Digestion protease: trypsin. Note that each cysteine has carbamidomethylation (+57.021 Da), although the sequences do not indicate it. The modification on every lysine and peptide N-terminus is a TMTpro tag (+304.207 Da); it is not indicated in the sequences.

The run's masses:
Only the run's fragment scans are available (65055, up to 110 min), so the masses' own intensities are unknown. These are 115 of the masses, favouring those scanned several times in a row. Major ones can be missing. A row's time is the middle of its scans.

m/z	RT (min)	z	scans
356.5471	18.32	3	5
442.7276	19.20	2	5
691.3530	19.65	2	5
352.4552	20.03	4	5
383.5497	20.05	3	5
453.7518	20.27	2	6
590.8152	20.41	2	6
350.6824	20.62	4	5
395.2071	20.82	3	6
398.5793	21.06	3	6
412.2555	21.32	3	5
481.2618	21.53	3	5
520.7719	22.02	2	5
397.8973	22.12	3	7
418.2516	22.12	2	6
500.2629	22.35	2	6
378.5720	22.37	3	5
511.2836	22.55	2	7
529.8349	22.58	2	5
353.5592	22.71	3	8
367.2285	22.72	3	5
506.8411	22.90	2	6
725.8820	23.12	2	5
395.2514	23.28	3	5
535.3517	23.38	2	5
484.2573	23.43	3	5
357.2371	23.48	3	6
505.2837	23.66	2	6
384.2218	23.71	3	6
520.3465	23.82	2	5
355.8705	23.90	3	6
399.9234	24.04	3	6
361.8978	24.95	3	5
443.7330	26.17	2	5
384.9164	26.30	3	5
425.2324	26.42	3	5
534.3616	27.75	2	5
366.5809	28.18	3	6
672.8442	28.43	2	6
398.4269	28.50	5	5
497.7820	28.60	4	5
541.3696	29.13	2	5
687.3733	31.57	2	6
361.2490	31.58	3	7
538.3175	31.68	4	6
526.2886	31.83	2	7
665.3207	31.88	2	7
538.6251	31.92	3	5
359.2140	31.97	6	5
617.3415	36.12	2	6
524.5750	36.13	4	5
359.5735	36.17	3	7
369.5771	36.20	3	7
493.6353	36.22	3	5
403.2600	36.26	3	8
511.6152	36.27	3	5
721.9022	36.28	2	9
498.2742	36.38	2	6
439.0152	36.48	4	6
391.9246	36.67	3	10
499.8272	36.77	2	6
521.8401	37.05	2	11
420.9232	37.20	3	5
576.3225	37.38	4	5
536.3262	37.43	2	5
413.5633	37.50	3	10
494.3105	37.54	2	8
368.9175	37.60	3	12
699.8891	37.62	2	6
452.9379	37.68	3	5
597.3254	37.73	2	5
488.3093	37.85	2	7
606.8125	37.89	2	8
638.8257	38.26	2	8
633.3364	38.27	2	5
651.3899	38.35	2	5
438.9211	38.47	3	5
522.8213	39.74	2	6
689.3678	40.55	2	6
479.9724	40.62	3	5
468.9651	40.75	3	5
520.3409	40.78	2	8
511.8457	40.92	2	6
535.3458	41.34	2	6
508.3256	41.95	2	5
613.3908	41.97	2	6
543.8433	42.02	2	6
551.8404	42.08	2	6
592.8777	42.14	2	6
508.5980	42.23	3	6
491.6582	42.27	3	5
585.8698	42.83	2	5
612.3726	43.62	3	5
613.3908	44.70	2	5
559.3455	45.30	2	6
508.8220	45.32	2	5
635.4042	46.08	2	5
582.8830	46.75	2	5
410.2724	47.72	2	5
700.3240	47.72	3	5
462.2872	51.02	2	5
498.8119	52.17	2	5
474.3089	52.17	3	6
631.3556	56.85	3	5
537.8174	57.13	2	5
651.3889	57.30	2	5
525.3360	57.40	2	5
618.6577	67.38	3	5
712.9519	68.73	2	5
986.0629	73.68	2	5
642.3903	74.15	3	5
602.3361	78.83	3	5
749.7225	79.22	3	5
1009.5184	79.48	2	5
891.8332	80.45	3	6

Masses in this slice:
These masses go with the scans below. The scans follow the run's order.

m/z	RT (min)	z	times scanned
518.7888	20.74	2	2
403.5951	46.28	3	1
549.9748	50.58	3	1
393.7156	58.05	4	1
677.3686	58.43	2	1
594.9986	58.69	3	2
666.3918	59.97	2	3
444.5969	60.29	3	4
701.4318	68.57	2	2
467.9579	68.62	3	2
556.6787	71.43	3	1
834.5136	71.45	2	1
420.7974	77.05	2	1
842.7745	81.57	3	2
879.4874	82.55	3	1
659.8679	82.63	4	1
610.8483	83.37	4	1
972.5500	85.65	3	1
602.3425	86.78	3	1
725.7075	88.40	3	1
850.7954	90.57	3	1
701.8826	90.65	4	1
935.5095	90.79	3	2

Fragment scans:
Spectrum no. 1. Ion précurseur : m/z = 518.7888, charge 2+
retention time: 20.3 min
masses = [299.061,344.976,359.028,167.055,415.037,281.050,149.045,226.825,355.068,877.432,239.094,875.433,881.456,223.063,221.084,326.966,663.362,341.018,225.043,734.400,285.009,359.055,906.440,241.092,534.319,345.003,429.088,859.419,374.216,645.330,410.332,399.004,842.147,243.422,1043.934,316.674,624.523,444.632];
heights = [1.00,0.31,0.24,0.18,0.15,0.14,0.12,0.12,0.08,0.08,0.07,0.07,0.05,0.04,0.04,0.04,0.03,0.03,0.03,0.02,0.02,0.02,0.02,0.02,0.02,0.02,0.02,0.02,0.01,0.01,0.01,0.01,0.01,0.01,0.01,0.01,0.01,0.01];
Assignments: y3 at 374.216, b3 at 534.319, y6 at 645.330, b4 at 663.362, b5 at 734.400
Call: SAAQ[Deamidated]AQR (0.65)

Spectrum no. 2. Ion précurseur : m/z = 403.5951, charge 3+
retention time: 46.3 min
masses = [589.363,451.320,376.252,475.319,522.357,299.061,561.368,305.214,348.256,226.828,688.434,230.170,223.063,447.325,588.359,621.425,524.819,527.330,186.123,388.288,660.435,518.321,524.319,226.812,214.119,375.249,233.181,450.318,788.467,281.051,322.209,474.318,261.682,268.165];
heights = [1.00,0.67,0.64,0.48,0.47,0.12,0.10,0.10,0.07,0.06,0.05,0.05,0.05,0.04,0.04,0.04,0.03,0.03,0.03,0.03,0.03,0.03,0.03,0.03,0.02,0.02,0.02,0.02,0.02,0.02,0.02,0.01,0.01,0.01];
Assignments: none
Call: no confident match

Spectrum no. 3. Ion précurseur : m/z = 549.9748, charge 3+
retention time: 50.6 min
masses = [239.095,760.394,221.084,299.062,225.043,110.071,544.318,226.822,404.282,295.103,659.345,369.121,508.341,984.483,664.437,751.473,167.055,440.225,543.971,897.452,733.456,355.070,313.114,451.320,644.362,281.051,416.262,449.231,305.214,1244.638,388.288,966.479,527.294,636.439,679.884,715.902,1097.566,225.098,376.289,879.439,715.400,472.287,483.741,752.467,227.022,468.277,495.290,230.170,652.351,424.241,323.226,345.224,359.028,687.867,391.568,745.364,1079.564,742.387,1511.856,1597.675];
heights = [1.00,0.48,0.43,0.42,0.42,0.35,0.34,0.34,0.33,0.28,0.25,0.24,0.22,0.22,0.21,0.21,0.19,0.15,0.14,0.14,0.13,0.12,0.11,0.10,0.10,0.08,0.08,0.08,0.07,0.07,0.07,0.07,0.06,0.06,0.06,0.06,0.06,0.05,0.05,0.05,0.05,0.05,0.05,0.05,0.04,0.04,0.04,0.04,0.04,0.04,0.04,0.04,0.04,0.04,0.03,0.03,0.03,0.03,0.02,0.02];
Assignments: Imm-H at 110.071, int SH at 225.098, whole tag at 305.214, y3 at 345.224, a1 at 376.289, b1 at 404.282, y4 at 416.262, y8-18^2 at 440.225, y8^2 at 449.231, y9-18^2 at 483.741, b6^2 at 495.290, y5-17 at 527.294, parent-18^3 at 543.971, y5 at 544.318, a3 at 636.439, b9^2 at 652.351, y6 at 659.345, b3 at 664.437, b10^2 at 687.867, b4-18 at 733.456, y7-18 at 742.387, b4 at 751.473, y7 at 760.394, y8-18 at 879.439, y8 at 897.452, y9-18 at 966.479, y9 at 984.483, y10-18 at 1079.564, y10 at 1097.566, y11 at 1244.638
Call: VFISHTDQAAVR (0.99)

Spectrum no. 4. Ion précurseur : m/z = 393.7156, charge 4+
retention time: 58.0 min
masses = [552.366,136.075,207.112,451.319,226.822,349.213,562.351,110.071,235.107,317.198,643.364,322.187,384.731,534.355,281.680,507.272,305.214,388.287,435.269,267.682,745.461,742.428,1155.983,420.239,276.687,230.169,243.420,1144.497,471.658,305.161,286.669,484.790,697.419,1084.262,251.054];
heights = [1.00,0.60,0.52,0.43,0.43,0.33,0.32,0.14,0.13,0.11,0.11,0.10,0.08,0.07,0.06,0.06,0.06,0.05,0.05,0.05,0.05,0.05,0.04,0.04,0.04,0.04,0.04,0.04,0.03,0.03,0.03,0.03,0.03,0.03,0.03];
Assignments: Imm-H at 110.071, y4^2 at 286.669, y2-17 at 305.161, whole tag at 305.214, y2 at 322.187, b1 at 420.239, y3 at 435.269, b2 at 507.272, y5 at 643.364, y6 at 742.428
Call: DSWHVAHIFR (0.90)

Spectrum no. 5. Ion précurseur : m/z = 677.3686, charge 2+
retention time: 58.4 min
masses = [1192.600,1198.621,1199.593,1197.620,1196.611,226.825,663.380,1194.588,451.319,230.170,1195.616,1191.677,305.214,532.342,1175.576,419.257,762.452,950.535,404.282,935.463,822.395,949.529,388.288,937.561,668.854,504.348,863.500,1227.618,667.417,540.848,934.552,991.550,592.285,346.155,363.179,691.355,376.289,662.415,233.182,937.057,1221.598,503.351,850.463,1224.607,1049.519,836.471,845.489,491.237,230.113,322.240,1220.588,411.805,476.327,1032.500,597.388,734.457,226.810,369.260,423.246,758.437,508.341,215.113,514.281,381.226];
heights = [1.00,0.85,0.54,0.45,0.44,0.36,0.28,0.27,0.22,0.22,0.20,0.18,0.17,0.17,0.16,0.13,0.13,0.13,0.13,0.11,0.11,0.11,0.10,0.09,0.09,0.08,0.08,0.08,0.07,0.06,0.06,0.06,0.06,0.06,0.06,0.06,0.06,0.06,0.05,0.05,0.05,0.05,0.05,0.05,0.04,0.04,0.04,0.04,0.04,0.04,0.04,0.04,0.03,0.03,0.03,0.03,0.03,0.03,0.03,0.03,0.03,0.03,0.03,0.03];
Assignments: y2-17 at 215.113, whole tag at 305.214, y3-17 at 346.155, y3 at 363.179, b1 at 419.257, y4 at 491.237, a2 at 504.348, b2 at 532.342, y5 at 592.285, b3 at 663.380, parent-17^2 at 668.854, y6 at 691.355, a4 at 734.457, b4 at 762.452, y7 at 822.395, b5-18 at 845.489, b5 at 863.500, b6 at 991.550
Call: NLMVTQMGR (0.99)

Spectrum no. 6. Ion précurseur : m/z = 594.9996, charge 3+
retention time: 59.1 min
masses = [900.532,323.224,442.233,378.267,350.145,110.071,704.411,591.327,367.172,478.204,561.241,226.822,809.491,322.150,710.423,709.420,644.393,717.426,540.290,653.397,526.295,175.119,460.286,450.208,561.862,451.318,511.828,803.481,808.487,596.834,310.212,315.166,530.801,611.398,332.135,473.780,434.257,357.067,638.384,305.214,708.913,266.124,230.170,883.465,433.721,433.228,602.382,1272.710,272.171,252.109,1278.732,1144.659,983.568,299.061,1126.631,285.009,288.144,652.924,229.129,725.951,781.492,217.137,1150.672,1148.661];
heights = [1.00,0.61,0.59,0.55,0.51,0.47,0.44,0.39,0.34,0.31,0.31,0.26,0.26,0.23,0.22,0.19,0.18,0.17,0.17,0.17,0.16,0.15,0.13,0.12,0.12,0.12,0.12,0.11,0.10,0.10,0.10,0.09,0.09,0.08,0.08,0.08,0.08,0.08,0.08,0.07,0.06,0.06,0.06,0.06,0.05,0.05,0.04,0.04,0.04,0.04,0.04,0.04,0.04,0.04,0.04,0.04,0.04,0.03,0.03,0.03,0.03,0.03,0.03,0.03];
Assignments: Imm-H at 110.071, y1 at 175.119, y2-17 at 229.129, whole tag at 305.214, int PVI at 310.212, int THQ[Ammonia-loss]-18 at 332.135, int THQ[Ammonia-loss] at 350.145, b5-18^2 at 433.228, b5-17^2 at 433.721, b5^2 at 442.233, y4 at 460.286, b7^2 at 540.290, y5 at 591.327, b8^2 at 596.834, y6 at 704.411, y7 at 803.481, b5 at 883.465, y8 at 900.532, y9-18 at 983.568
Call: QTHQ[Ammonia-loss]TPVIMLTAR (0.40) or Q[Ammonia-loss]THQTPVIMLTAR (0.35)
Localization is not certain.

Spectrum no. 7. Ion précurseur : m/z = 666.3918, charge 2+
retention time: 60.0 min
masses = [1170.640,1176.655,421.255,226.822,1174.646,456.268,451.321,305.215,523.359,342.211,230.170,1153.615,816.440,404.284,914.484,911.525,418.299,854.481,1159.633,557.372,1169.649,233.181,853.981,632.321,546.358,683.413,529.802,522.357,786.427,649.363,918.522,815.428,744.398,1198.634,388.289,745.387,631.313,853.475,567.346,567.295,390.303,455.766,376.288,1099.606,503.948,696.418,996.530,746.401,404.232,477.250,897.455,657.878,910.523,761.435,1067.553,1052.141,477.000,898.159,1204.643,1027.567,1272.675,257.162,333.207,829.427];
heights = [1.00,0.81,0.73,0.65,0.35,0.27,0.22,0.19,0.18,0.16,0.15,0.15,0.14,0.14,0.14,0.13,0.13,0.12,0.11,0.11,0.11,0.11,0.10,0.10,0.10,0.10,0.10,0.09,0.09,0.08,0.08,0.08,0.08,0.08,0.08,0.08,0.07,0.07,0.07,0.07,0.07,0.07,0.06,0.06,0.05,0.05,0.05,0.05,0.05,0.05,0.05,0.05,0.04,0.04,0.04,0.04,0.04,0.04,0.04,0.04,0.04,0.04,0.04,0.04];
Assignments: y2-17 at 257.162, whole tag at 305.215, a1 at 390.303, y3-17 at 404.232, b1 at 418.299, y3 at 421.255, b5^2 at 456.268, b6^2 at 529.802, b2 at 546.358, y5 at 649.363, parent-17^2 at 657.878, b3 at 683.413, y6 at 786.427, y7-17 at 897.455, b5 at 911.525, y7 at 914.484
Call: LQHIDFVR (0.99)

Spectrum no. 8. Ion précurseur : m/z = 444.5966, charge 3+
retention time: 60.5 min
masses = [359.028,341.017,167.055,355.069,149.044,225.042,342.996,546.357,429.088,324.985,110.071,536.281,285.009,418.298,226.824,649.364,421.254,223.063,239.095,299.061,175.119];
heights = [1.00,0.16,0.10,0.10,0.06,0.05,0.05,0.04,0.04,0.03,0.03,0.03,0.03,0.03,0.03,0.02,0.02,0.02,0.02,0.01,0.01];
Same neutral mass as scan 7, in a different charge state. Recurring here: that scan's b1, b2, y3 and y5.
Assignments: Imm-H at 110.071, y1 at 175.119, b1 at 418.298, y3 at 421.254, y4 at 536.281, b2 at 546.357, y5 at 649.364
Call: LQHIDFVR (0.90)

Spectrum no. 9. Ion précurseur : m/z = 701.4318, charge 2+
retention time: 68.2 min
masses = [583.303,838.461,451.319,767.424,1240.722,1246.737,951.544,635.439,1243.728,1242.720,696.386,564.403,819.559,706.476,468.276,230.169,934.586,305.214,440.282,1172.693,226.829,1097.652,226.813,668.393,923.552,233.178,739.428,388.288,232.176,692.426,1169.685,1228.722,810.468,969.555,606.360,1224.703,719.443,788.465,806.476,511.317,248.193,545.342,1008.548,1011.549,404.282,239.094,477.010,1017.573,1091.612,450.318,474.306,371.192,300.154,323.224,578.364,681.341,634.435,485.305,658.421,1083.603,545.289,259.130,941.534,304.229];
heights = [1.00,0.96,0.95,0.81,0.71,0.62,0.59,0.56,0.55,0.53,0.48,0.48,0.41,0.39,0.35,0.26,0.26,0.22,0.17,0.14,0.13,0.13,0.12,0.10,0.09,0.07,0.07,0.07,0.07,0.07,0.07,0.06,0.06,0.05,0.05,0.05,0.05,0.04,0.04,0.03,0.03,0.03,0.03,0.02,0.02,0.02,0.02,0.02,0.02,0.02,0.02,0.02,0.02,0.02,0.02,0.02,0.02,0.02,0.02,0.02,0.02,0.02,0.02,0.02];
Assignments: int DLA at 300.154, whole tag at 305.214, int DLAA at 371.192, a1 at 440.282, y1 at 451.319, b1 at 468.276, y2 at 564.403, b2 at 583.303, y3 at 635.439, a3 at 668.393, parent-18^2 at 692.426, b3 at 696.386, y4 at 706.476, a4 at 739.428, b4 at 767.424, a5 at 810.468, y5 at 819.559, b5 at 838.461, a6 at 923.552, y6 at 934.586, b6 at 951.544
Call: YDLAAIK (0.99)

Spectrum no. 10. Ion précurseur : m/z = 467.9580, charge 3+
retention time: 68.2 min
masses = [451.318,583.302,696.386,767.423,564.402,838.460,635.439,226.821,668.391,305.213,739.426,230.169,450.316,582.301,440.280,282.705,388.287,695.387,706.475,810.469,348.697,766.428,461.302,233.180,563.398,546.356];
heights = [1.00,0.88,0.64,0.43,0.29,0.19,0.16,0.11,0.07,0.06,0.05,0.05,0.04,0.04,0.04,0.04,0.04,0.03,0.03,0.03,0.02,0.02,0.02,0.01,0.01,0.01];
The same neutral mass as scan 9, at another charge and at about the same time. Shared peaks include that scan's b2, b3, b4, b5, y1, y2, y3 and y4.
Assignments: y2^2 at 282.705, whole tag at 305.213, a1 at 440.280, y1 at 451.318, y2 at 564.402, b2 at 583.302, y3 at 635.439, a3 at 668.391, b3 at 696.386, y4 at 706.475, a4 at 739.426, b4 at 767.423, a5 at 810.469, b5 at 838.460
Call: YDLAAIK (0.99)

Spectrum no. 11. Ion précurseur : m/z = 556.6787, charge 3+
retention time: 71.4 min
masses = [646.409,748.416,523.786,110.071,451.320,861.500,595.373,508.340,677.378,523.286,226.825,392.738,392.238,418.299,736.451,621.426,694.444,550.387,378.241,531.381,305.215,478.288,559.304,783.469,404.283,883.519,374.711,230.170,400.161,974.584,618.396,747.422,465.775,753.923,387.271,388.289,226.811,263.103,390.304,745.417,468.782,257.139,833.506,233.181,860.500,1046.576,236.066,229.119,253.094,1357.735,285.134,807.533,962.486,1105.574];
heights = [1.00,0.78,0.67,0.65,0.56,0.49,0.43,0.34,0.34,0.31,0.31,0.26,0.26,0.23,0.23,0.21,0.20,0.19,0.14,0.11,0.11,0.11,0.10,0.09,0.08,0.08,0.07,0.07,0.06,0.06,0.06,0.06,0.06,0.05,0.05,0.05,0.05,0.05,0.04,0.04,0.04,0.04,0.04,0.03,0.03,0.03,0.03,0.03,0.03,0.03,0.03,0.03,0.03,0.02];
Assignments: whole tag at 305.215, b1 at 404.283, y1 at 451.320, y2 at 508.340, y3 at 595.373, b4 at 677.378, y4 at 694.444, b5 at 748.416, y5 at 807.533, a6 at 833.506, b6 at 861.500, b7 at 974.584
Call: VSADALLVSGK (0.99)
Apparently also in the isolation window: ILDHFDAVK (3+, m/z 556.00): b2 at 531.381, y2 at 550.387, y3 at 621.426, b3 at 646.409, y4 at 736.451, b4 at 783.469, y5 at 883.519

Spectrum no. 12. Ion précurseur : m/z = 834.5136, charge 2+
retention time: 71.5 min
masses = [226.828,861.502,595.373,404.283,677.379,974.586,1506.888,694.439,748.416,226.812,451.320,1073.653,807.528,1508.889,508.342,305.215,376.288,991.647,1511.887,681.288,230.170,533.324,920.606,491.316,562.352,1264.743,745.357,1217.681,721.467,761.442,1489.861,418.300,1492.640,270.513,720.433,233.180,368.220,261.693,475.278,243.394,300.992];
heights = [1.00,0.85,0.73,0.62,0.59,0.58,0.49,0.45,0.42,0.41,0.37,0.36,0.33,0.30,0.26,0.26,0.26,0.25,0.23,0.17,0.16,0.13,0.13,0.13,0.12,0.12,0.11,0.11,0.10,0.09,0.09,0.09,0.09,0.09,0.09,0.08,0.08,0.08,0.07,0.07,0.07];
Same neutral mass as scan 11, in a different charge state and at about the same time. The peaks in common include that scan's b5, b6, b7, y1, y2, y3, y4 and y5.
Assignments: whole tag at 305.215, a1 at 376.288, b1 at 404.283, y1 at 451.320, b2 at 491.316, y2 at 508.342, b3 at 562.352, y3 at 595.373, b4 at 677.379, y4 at 694.439, b5 at 748.416, y5 at 807.528, b6 at 861.502, y6 at 920.606, b7 at 974.586, y7 at 991.647, b8 at 1073.653, y10 at 1264.743
Call: VSADALLVSGK (0.99)

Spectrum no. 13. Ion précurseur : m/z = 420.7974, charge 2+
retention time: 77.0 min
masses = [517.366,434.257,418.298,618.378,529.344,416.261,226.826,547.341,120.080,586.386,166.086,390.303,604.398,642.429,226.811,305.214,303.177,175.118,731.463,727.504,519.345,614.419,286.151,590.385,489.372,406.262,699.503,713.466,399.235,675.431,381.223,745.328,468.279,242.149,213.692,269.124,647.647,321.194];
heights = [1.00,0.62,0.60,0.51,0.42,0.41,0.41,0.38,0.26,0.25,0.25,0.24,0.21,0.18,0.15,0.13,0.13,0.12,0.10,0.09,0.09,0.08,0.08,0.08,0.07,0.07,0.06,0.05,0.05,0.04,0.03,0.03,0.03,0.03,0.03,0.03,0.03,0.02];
Assignments: none
Call: none found

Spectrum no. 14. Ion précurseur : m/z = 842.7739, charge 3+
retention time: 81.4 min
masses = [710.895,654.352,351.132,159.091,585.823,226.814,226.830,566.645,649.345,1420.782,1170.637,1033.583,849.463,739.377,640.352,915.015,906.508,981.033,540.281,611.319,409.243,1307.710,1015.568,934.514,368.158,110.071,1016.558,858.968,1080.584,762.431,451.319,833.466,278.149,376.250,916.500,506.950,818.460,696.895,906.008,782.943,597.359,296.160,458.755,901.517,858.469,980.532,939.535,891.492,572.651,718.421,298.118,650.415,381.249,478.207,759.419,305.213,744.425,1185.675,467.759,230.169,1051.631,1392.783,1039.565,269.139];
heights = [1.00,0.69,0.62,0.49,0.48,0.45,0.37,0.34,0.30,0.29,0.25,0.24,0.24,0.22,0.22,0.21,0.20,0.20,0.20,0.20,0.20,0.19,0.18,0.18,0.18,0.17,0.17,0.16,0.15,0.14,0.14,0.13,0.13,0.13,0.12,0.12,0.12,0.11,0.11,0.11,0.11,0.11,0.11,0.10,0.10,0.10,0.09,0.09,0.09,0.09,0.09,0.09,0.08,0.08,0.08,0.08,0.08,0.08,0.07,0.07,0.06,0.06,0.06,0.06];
Assignments: Imm-H at 110.071, Imm-W at 159.091, int PPT-18 at 278.149, int PPT at 296.160, whole tag at 305.213, y2 at 368.158, b1 at 376.250, int LPPT at 409.243, y3-18 at 478.207, int PPTLM at 540.281, b9^2 at 585.823, int PPTLMA at 611.319, b4 at 649.345, b10^2 at 654.352, b11^2 at 710.895, b5-18 at 744.425, b12^2 at 759.419, b5 at 762.431, b6 at 833.466, b14-18^2 at 849.463, b14^2 at 858.469, b14^2 iso1 at 858.968, b15-18^2 at 906.008, b15-18^2 iso1 at 906.508, b15^2 at 915.015, b7-18 at 916.500, b7 at 934.514, b16^2 at 980.532, b16^2 iso1 at 981.033, b8-18 at 1015.568, b8 at 1033.583, b9 at 1170.637, b10 at 1307.710, a11 at 1392.783, b11 at 1420.782
Call: ATGDIATVHHLPPTLMAQWY (0.99)

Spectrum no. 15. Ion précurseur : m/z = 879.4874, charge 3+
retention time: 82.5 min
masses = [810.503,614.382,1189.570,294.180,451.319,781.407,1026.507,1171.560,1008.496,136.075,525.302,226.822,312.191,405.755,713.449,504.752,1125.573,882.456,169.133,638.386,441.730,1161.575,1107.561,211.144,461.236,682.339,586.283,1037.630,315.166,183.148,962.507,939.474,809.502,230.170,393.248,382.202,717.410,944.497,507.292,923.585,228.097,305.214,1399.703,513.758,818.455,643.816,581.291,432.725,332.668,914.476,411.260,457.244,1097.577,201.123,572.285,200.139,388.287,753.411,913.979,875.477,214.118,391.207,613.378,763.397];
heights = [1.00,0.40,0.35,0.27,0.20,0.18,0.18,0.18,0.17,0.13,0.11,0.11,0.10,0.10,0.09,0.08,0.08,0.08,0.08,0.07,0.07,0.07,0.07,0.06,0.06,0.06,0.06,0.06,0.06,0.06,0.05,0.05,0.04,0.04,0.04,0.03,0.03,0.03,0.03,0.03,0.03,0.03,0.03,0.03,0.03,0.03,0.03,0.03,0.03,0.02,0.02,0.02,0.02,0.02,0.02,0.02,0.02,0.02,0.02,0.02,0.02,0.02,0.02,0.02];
Assignments: Imm-Y at 136.075, int PL-28 at 183.148, int TV at 201.123, int PL at 211.144, int VN at 214.118, int PLT-18 at 294.180, whole tag at 305.214, int PLT at 312.191, int TVN at 315.166, y4^2 at 405.755, int PLTV at 411.260, y1 at 451.319, int SYPL at 461.236, int PLTVN at 525.302, b2 at 581.291, y2 at 614.382, int PLTVNI at 638.386, b3 at 682.339, y3 at 713.449, b4-64 at 717.410, a4 at 753.411, b4-18 at 763.397, b4 at 781.407, y4 at 810.503, b5-64 at 818.455, b6-64 at 875.477, b5 at 882.456, y5 at 923.585, b6 at 939.474, b7-64 at 962.507, b7-18 at 1008.496, b7 at 1026.507, y6 at 1037.630, b8-64 at 1125.573, a8 at 1161.575, b8-18 at 1171.560, b8 at 1189.570, b10 at 1399.703
Call: M[Oxidation]ETVTGSYPLTVNIPVYK (0.99)

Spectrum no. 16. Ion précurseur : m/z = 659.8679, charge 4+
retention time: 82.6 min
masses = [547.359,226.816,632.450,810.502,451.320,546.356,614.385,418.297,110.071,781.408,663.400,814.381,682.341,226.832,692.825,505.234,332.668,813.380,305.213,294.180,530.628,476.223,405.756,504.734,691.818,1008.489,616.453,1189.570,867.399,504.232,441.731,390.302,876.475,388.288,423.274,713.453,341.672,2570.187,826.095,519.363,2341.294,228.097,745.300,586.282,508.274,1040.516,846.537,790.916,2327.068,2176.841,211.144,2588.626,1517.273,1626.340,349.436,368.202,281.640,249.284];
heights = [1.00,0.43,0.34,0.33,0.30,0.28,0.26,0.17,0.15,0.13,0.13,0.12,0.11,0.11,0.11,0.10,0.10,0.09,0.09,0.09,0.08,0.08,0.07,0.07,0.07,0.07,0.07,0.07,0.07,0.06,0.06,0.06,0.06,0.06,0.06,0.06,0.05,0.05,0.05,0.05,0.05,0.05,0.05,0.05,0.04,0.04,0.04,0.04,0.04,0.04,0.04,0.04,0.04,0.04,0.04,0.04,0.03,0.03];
Same neutral mass as scan 15, at another charge and at about the same time. Recurring here: scan 15's b3, b4, b8, y1, y2, y3, y4 and y4^2.
Assignments: whole tag at 305.213, y4^2 at 405.756, y1 at 451.320, y2 at 614.385, b3 at 682.341, y3 at 713.453, b4 at 781.408, y4 at 810.502, b7-18 at 1008.489, b8 at 1189.570
Call: M[Oxidation]ETVTGSYPLTVNIPVYK (0.90)

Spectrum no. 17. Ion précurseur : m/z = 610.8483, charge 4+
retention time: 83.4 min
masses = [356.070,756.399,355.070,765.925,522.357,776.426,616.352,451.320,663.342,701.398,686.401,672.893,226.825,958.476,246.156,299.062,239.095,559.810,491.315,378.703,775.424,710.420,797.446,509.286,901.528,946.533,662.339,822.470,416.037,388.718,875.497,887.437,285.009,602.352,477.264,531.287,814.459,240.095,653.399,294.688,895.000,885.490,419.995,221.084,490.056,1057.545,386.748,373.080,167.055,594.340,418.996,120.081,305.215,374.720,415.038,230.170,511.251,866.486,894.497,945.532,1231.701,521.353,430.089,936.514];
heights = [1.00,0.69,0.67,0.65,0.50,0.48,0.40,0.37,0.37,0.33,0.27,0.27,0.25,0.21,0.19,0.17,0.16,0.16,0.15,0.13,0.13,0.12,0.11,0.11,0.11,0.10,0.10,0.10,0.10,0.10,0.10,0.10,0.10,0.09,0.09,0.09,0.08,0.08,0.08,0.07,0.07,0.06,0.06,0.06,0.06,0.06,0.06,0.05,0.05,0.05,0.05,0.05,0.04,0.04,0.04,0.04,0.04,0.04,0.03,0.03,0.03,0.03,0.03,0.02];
Assignments: whole tag at 305.215, y1 at 451.320, b2 at 491.315, b7^2 at 509.286, y2 at 522.357, b8^2 at 559.810, b9^2 at 616.352, y3 at 653.399, b10^2 at 672.893, y4 at 710.420, b12^2 at 765.925, y5 at 797.446, b13^2 at 822.470, b15-18^2 at 885.490, b15^2 at 894.497, b15^2 iso1 at 895.000, b9 at 1231.701
Call: VSRPSADTIIGELSGMAK (0.99)
Apparently also in the isolation window: GDWLVAMPQGLDAR (3+, m/z 611.66): y2 at 246.156, b2 at 477.264, y5 at 531.287, b3 at 663.342, y7 at 756.399, b4 at 776.426, b5 at 875.497, y8 at 887.437, b6 at 946.533, y9 at 958.476, y10 at 1057.545

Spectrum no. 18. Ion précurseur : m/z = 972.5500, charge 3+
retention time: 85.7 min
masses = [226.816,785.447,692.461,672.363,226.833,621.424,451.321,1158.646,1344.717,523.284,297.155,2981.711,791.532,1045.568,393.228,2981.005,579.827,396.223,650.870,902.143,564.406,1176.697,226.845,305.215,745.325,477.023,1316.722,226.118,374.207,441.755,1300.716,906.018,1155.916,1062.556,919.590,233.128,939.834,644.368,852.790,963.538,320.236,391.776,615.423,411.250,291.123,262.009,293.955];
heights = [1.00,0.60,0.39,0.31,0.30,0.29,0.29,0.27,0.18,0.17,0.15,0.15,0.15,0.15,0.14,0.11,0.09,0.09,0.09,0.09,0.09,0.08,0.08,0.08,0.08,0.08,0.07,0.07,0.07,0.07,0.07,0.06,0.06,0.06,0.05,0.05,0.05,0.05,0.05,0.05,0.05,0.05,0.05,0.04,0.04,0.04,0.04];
Assignments: int PQ at 226.118, int PQA at 297.155, whole tag at 305.215, int IPY at 374.207, b4^2 at 393.228, int PQAV at 396.223, b5^2 at 441.755, y1 at 451.321, b6^2 at 523.284, y2 at 564.406, b7^2 at 579.827, y3 at 621.424, a3 at 644.368, b3 at 672.363, y4 at 692.461, b4 at 785.447, y5 at 791.532, y6 at 919.590, b6 at 1045.568, b7 at 1158.646, y8 at 1176.697, b8 at 1344.717
Call: THEIPYIWPQAVEQQVAGLK (0.99)

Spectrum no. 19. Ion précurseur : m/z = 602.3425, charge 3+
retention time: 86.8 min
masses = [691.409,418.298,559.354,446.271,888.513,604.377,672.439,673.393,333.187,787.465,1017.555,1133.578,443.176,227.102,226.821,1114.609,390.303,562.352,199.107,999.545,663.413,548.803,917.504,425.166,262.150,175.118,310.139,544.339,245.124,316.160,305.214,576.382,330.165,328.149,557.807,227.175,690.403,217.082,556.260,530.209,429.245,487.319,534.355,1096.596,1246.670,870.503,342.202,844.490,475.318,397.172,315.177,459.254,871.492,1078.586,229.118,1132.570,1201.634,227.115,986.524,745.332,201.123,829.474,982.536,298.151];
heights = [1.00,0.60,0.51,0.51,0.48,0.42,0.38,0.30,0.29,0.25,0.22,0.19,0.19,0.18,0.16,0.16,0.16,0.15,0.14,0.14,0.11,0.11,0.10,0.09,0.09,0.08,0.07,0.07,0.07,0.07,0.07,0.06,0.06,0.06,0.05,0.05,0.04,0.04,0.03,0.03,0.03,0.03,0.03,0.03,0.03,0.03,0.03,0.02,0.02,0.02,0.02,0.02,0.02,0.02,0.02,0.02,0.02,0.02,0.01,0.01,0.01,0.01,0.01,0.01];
Assignments: y1 at 175.118, int PE-28 at 199.107, int DL-28 at 201.123, int TD at 217.082, int PE at 227.102, int LL at 227.175, int DL at 229.118, y2-17 at 245.124, y2 at 262.150, whole tag at 305.214, int PET-18 at 310.139, y3-18 at 315.177, y3-17 at 316.160, int PET at 328.149, int TDL at 330.165, y3 at 333.187, int DLL at 342.202, a1 at 390.303, b1 at 418.298, y4-17 at 429.245, int PETD at 443.176, y4 at 446.271, y10-18^2 at 548.803, int PETDL at 556.260, y10^2 at 557.807, y5 at 559.354, a2 at 576.382, b2 at 604.377, a3 at 663.413, y6 at 672.439, b3-18 at 673.393, b3 at 691.409, y7 at 787.465, y8-18 at 870.503, y8-17 at 871.492, y8 at 888.513, b5 at 917.504, y9-18 at 999.545, y9 at 1017.555, y10-18 at 1096.596, y10 at 1114.609, b7 at 1133.578, y11 at 1201.634, b8 at 1246.670
Call: IWSPETDLLLASR (0.99)

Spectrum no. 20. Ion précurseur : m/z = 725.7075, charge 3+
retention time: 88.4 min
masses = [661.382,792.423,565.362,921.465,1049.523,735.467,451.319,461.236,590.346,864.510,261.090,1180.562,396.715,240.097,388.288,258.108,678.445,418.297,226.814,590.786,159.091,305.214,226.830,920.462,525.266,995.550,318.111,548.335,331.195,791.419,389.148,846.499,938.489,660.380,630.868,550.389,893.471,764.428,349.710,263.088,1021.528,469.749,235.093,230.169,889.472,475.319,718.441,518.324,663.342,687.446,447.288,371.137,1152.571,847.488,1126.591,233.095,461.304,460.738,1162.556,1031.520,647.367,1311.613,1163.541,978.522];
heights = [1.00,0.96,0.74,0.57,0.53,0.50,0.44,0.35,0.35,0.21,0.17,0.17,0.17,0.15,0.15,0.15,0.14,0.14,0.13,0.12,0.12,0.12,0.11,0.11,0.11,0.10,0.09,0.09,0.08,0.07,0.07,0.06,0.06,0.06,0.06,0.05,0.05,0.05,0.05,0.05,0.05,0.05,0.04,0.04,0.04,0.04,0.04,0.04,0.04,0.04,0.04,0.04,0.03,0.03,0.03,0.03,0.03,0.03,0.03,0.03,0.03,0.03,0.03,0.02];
Assignments: int ME-28 at 233.095, int MM-28 at 235.093, int EQ-18 at 240.097, int EQ at 258.108, int ME at 261.090, int MM at 263.088, whole tag at 305.214, int DAM at 318.111, int MEQ-18 at 371.137, int MEQ at 389.148, b1 at 418.297, y1 at 451.319, b2 at 475.319, y2-17 at 548.335, y2 at 565.362, b3 at 590.346, b4 at 661.382, y3 at 678.445, y4-17 at 718.441, y4 at 735.467, a5 at 764.428, b5 at 792.423, y5-18 at 846.499, y5-17 at 847.488, y5 at 864.510, a6 at 893.471, b6 at 921.465, y6-17 at 978.522, y6 at 995.550, a7 at 1021.528, b7-18 at 1031.520, b7 at 1049.523, y7 at 1126.591, a8 at 1152.571, b8-18 at 1162.556, b8-17 at 1163.541, b8 at 1180.562, b9 at 1311.613
Call: IGDAMEQMMEGLNK (0.99)
Apparently also in the isolation window: AAAESGEWVWNMPLTDFHVK (4+, m/z 724.88): b2 at 447.288, b3 at 518.324, y2 at 550.389, b4 at 647.367, y3 at 687.446, b6 at 791.419, b7 at 920.462

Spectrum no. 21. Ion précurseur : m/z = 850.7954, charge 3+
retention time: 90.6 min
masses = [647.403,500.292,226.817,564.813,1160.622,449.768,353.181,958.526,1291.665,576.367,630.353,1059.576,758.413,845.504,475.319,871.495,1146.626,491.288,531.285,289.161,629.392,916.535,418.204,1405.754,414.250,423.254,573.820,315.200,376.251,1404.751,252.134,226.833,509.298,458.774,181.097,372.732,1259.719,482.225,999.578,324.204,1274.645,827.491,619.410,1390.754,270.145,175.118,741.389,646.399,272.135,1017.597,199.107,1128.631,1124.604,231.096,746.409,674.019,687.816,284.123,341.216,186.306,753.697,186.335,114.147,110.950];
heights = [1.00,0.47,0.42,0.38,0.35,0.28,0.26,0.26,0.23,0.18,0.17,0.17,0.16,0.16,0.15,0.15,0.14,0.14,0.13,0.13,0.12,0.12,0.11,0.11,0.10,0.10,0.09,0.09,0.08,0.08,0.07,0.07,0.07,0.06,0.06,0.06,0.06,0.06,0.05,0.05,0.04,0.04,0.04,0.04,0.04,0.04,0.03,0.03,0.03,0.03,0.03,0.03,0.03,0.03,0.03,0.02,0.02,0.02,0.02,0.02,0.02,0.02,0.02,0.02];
Assignments: y1 at 175.118, int PT-18 at 181.097, int PT at 199.107, int TE at 231.096, int TAP-18 at 252.134, int TAP at 270.145, y2-17 at 272.135, y2 at 289.161, int IQV at 341.216, b1 at 376.251, y3 at 418.204, b2 at 475.319, y4 at 531.285, b3 at 576.367, a4 at 619.410, b4-18 at 629.392, y5 at 630.353, b4 at 647.403, y6-17 at 741.389, y6 at 758.413, b6-18 at 827.491, b6 at 845.504, y7 at 871.495, b7 at 916.535, y8 at 958.526, b8-18 at 999.578, b8 at 1017.597, y9 at 1059.576, b9-18 at 1128.631, b9 at 1146.626, y10 at 1160.622, b10 at 1259.719, y11-17 at 1274.645, y11 at 1291.665, b11 at 1390.754, y12 at 1404.751, y12 iso1 at 1405.754
Call: AVTAPTATEIMTTSIQVLENR (0.99)

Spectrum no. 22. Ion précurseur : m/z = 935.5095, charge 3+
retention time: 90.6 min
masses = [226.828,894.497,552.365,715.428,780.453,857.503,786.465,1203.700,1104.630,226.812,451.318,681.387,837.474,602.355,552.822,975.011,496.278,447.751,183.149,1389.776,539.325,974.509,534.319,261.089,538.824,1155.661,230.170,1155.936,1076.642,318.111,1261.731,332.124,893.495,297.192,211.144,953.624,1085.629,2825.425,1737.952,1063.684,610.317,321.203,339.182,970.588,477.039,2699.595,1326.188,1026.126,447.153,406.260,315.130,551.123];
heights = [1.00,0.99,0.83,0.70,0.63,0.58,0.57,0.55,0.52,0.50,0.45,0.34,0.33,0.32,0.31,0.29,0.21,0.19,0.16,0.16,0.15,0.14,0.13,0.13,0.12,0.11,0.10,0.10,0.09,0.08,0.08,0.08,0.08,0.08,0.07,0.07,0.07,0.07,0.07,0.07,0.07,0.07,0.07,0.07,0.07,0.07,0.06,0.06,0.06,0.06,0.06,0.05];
Assignments: int PI-28 at 183.149, int PI at 211.144, int EM at 261.089, int EAN at 315.130, int GEM at 318.111, int MEA at 332.124, b1 at 406.260, int GEME at 447.153, y1 at 451.318, int PIVGE at 496.278, b2 at 534.319, y2 at 552.365, b3 at 681.387, y3 at 715.428, b4 at 780.453, y4 at 786.465, b5 at 837.474, y5 at 857.503, b6 at 894.497, y6 at 970.588, a8 at 1076.642, b8 at 1104.630, y8 at 1155.661, b9 at 1203.700, b11 at 1389.776
Call: TQFVGGPIVGEMEANLAAYTK (0.99)

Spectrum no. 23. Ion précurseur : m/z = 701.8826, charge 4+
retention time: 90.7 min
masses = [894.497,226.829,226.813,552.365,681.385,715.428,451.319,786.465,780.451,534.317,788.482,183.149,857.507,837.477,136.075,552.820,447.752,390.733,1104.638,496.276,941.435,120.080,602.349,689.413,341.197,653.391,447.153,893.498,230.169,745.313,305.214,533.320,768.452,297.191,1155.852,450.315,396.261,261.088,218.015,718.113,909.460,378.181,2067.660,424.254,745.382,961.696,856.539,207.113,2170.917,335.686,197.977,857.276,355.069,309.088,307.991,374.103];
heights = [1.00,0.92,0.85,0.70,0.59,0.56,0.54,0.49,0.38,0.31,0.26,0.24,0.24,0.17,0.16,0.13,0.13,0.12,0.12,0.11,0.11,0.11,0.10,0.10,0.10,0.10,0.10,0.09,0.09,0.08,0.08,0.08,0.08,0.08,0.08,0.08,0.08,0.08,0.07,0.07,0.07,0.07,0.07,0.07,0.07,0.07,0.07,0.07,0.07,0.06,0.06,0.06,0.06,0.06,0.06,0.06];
The same neutral mass as scan 22, in a different charge state and at about the same time. Shared peaks include that scan's b5, b6, b8, y1, y2, y3, y4 and y5.
Assignments: Imm-F at 120.080, Imm-Y at 136.075, int EM at 261.088, whole tag at 305.214, int GEME at 447.153, y1 at 451.319, int PIVGE at 496.276, b2 at 534.317, y2 at 552.365, a3 at 653.391, b3 at 681.385, y3 at 715.428, y4-18 at 768.452, b4 at 780.451, y4 at 786.465, b5 at 837.477, y5 at 857.507, b6 at 894.497, b8 at 1104.638
Call: TQFVGGPIVGEMEANLAAYTK (0.99)

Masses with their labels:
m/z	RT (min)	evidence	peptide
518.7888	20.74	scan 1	SAAQ[Deamidated]AQR (uncertain)
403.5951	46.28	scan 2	no label
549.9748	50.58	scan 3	VFISHTDQAAVR
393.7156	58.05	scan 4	DSWHVAHIFR
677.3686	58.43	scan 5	NLMVTQMGR
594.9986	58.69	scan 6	QTHQ[Ammonia-loss]TPVIMLTAR (only a guess)
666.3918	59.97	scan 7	LQHIDFVR
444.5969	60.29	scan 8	LQHIDFVR
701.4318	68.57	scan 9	YDLAAIK
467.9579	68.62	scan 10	YDLAAIK
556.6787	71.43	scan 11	VSADALLVSGK
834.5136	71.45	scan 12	VSADALLVSGK
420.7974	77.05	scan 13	no label
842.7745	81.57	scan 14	ATGDIATVHHLPPTLMAQWY
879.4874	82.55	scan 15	M[Oxidation]ETVTGSYPLTVNIPVYK
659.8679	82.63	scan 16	M[Oxidation]ETVTGSYPLTVNIPVYK
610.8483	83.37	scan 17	VSRPSADTIIGELSGMAK
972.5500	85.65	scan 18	THEIPYIWPQAVEQQVAGLK
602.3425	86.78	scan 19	IWSPETDLLLASR
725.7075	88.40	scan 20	IGDAMEQMMEGLNK
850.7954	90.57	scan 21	AVTAPTATEIMTTSIQVLENR
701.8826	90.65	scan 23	TQFVGGPIVGEMEANLAAYTK
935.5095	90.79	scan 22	TQFVGGPIVGEMEANLAAYTK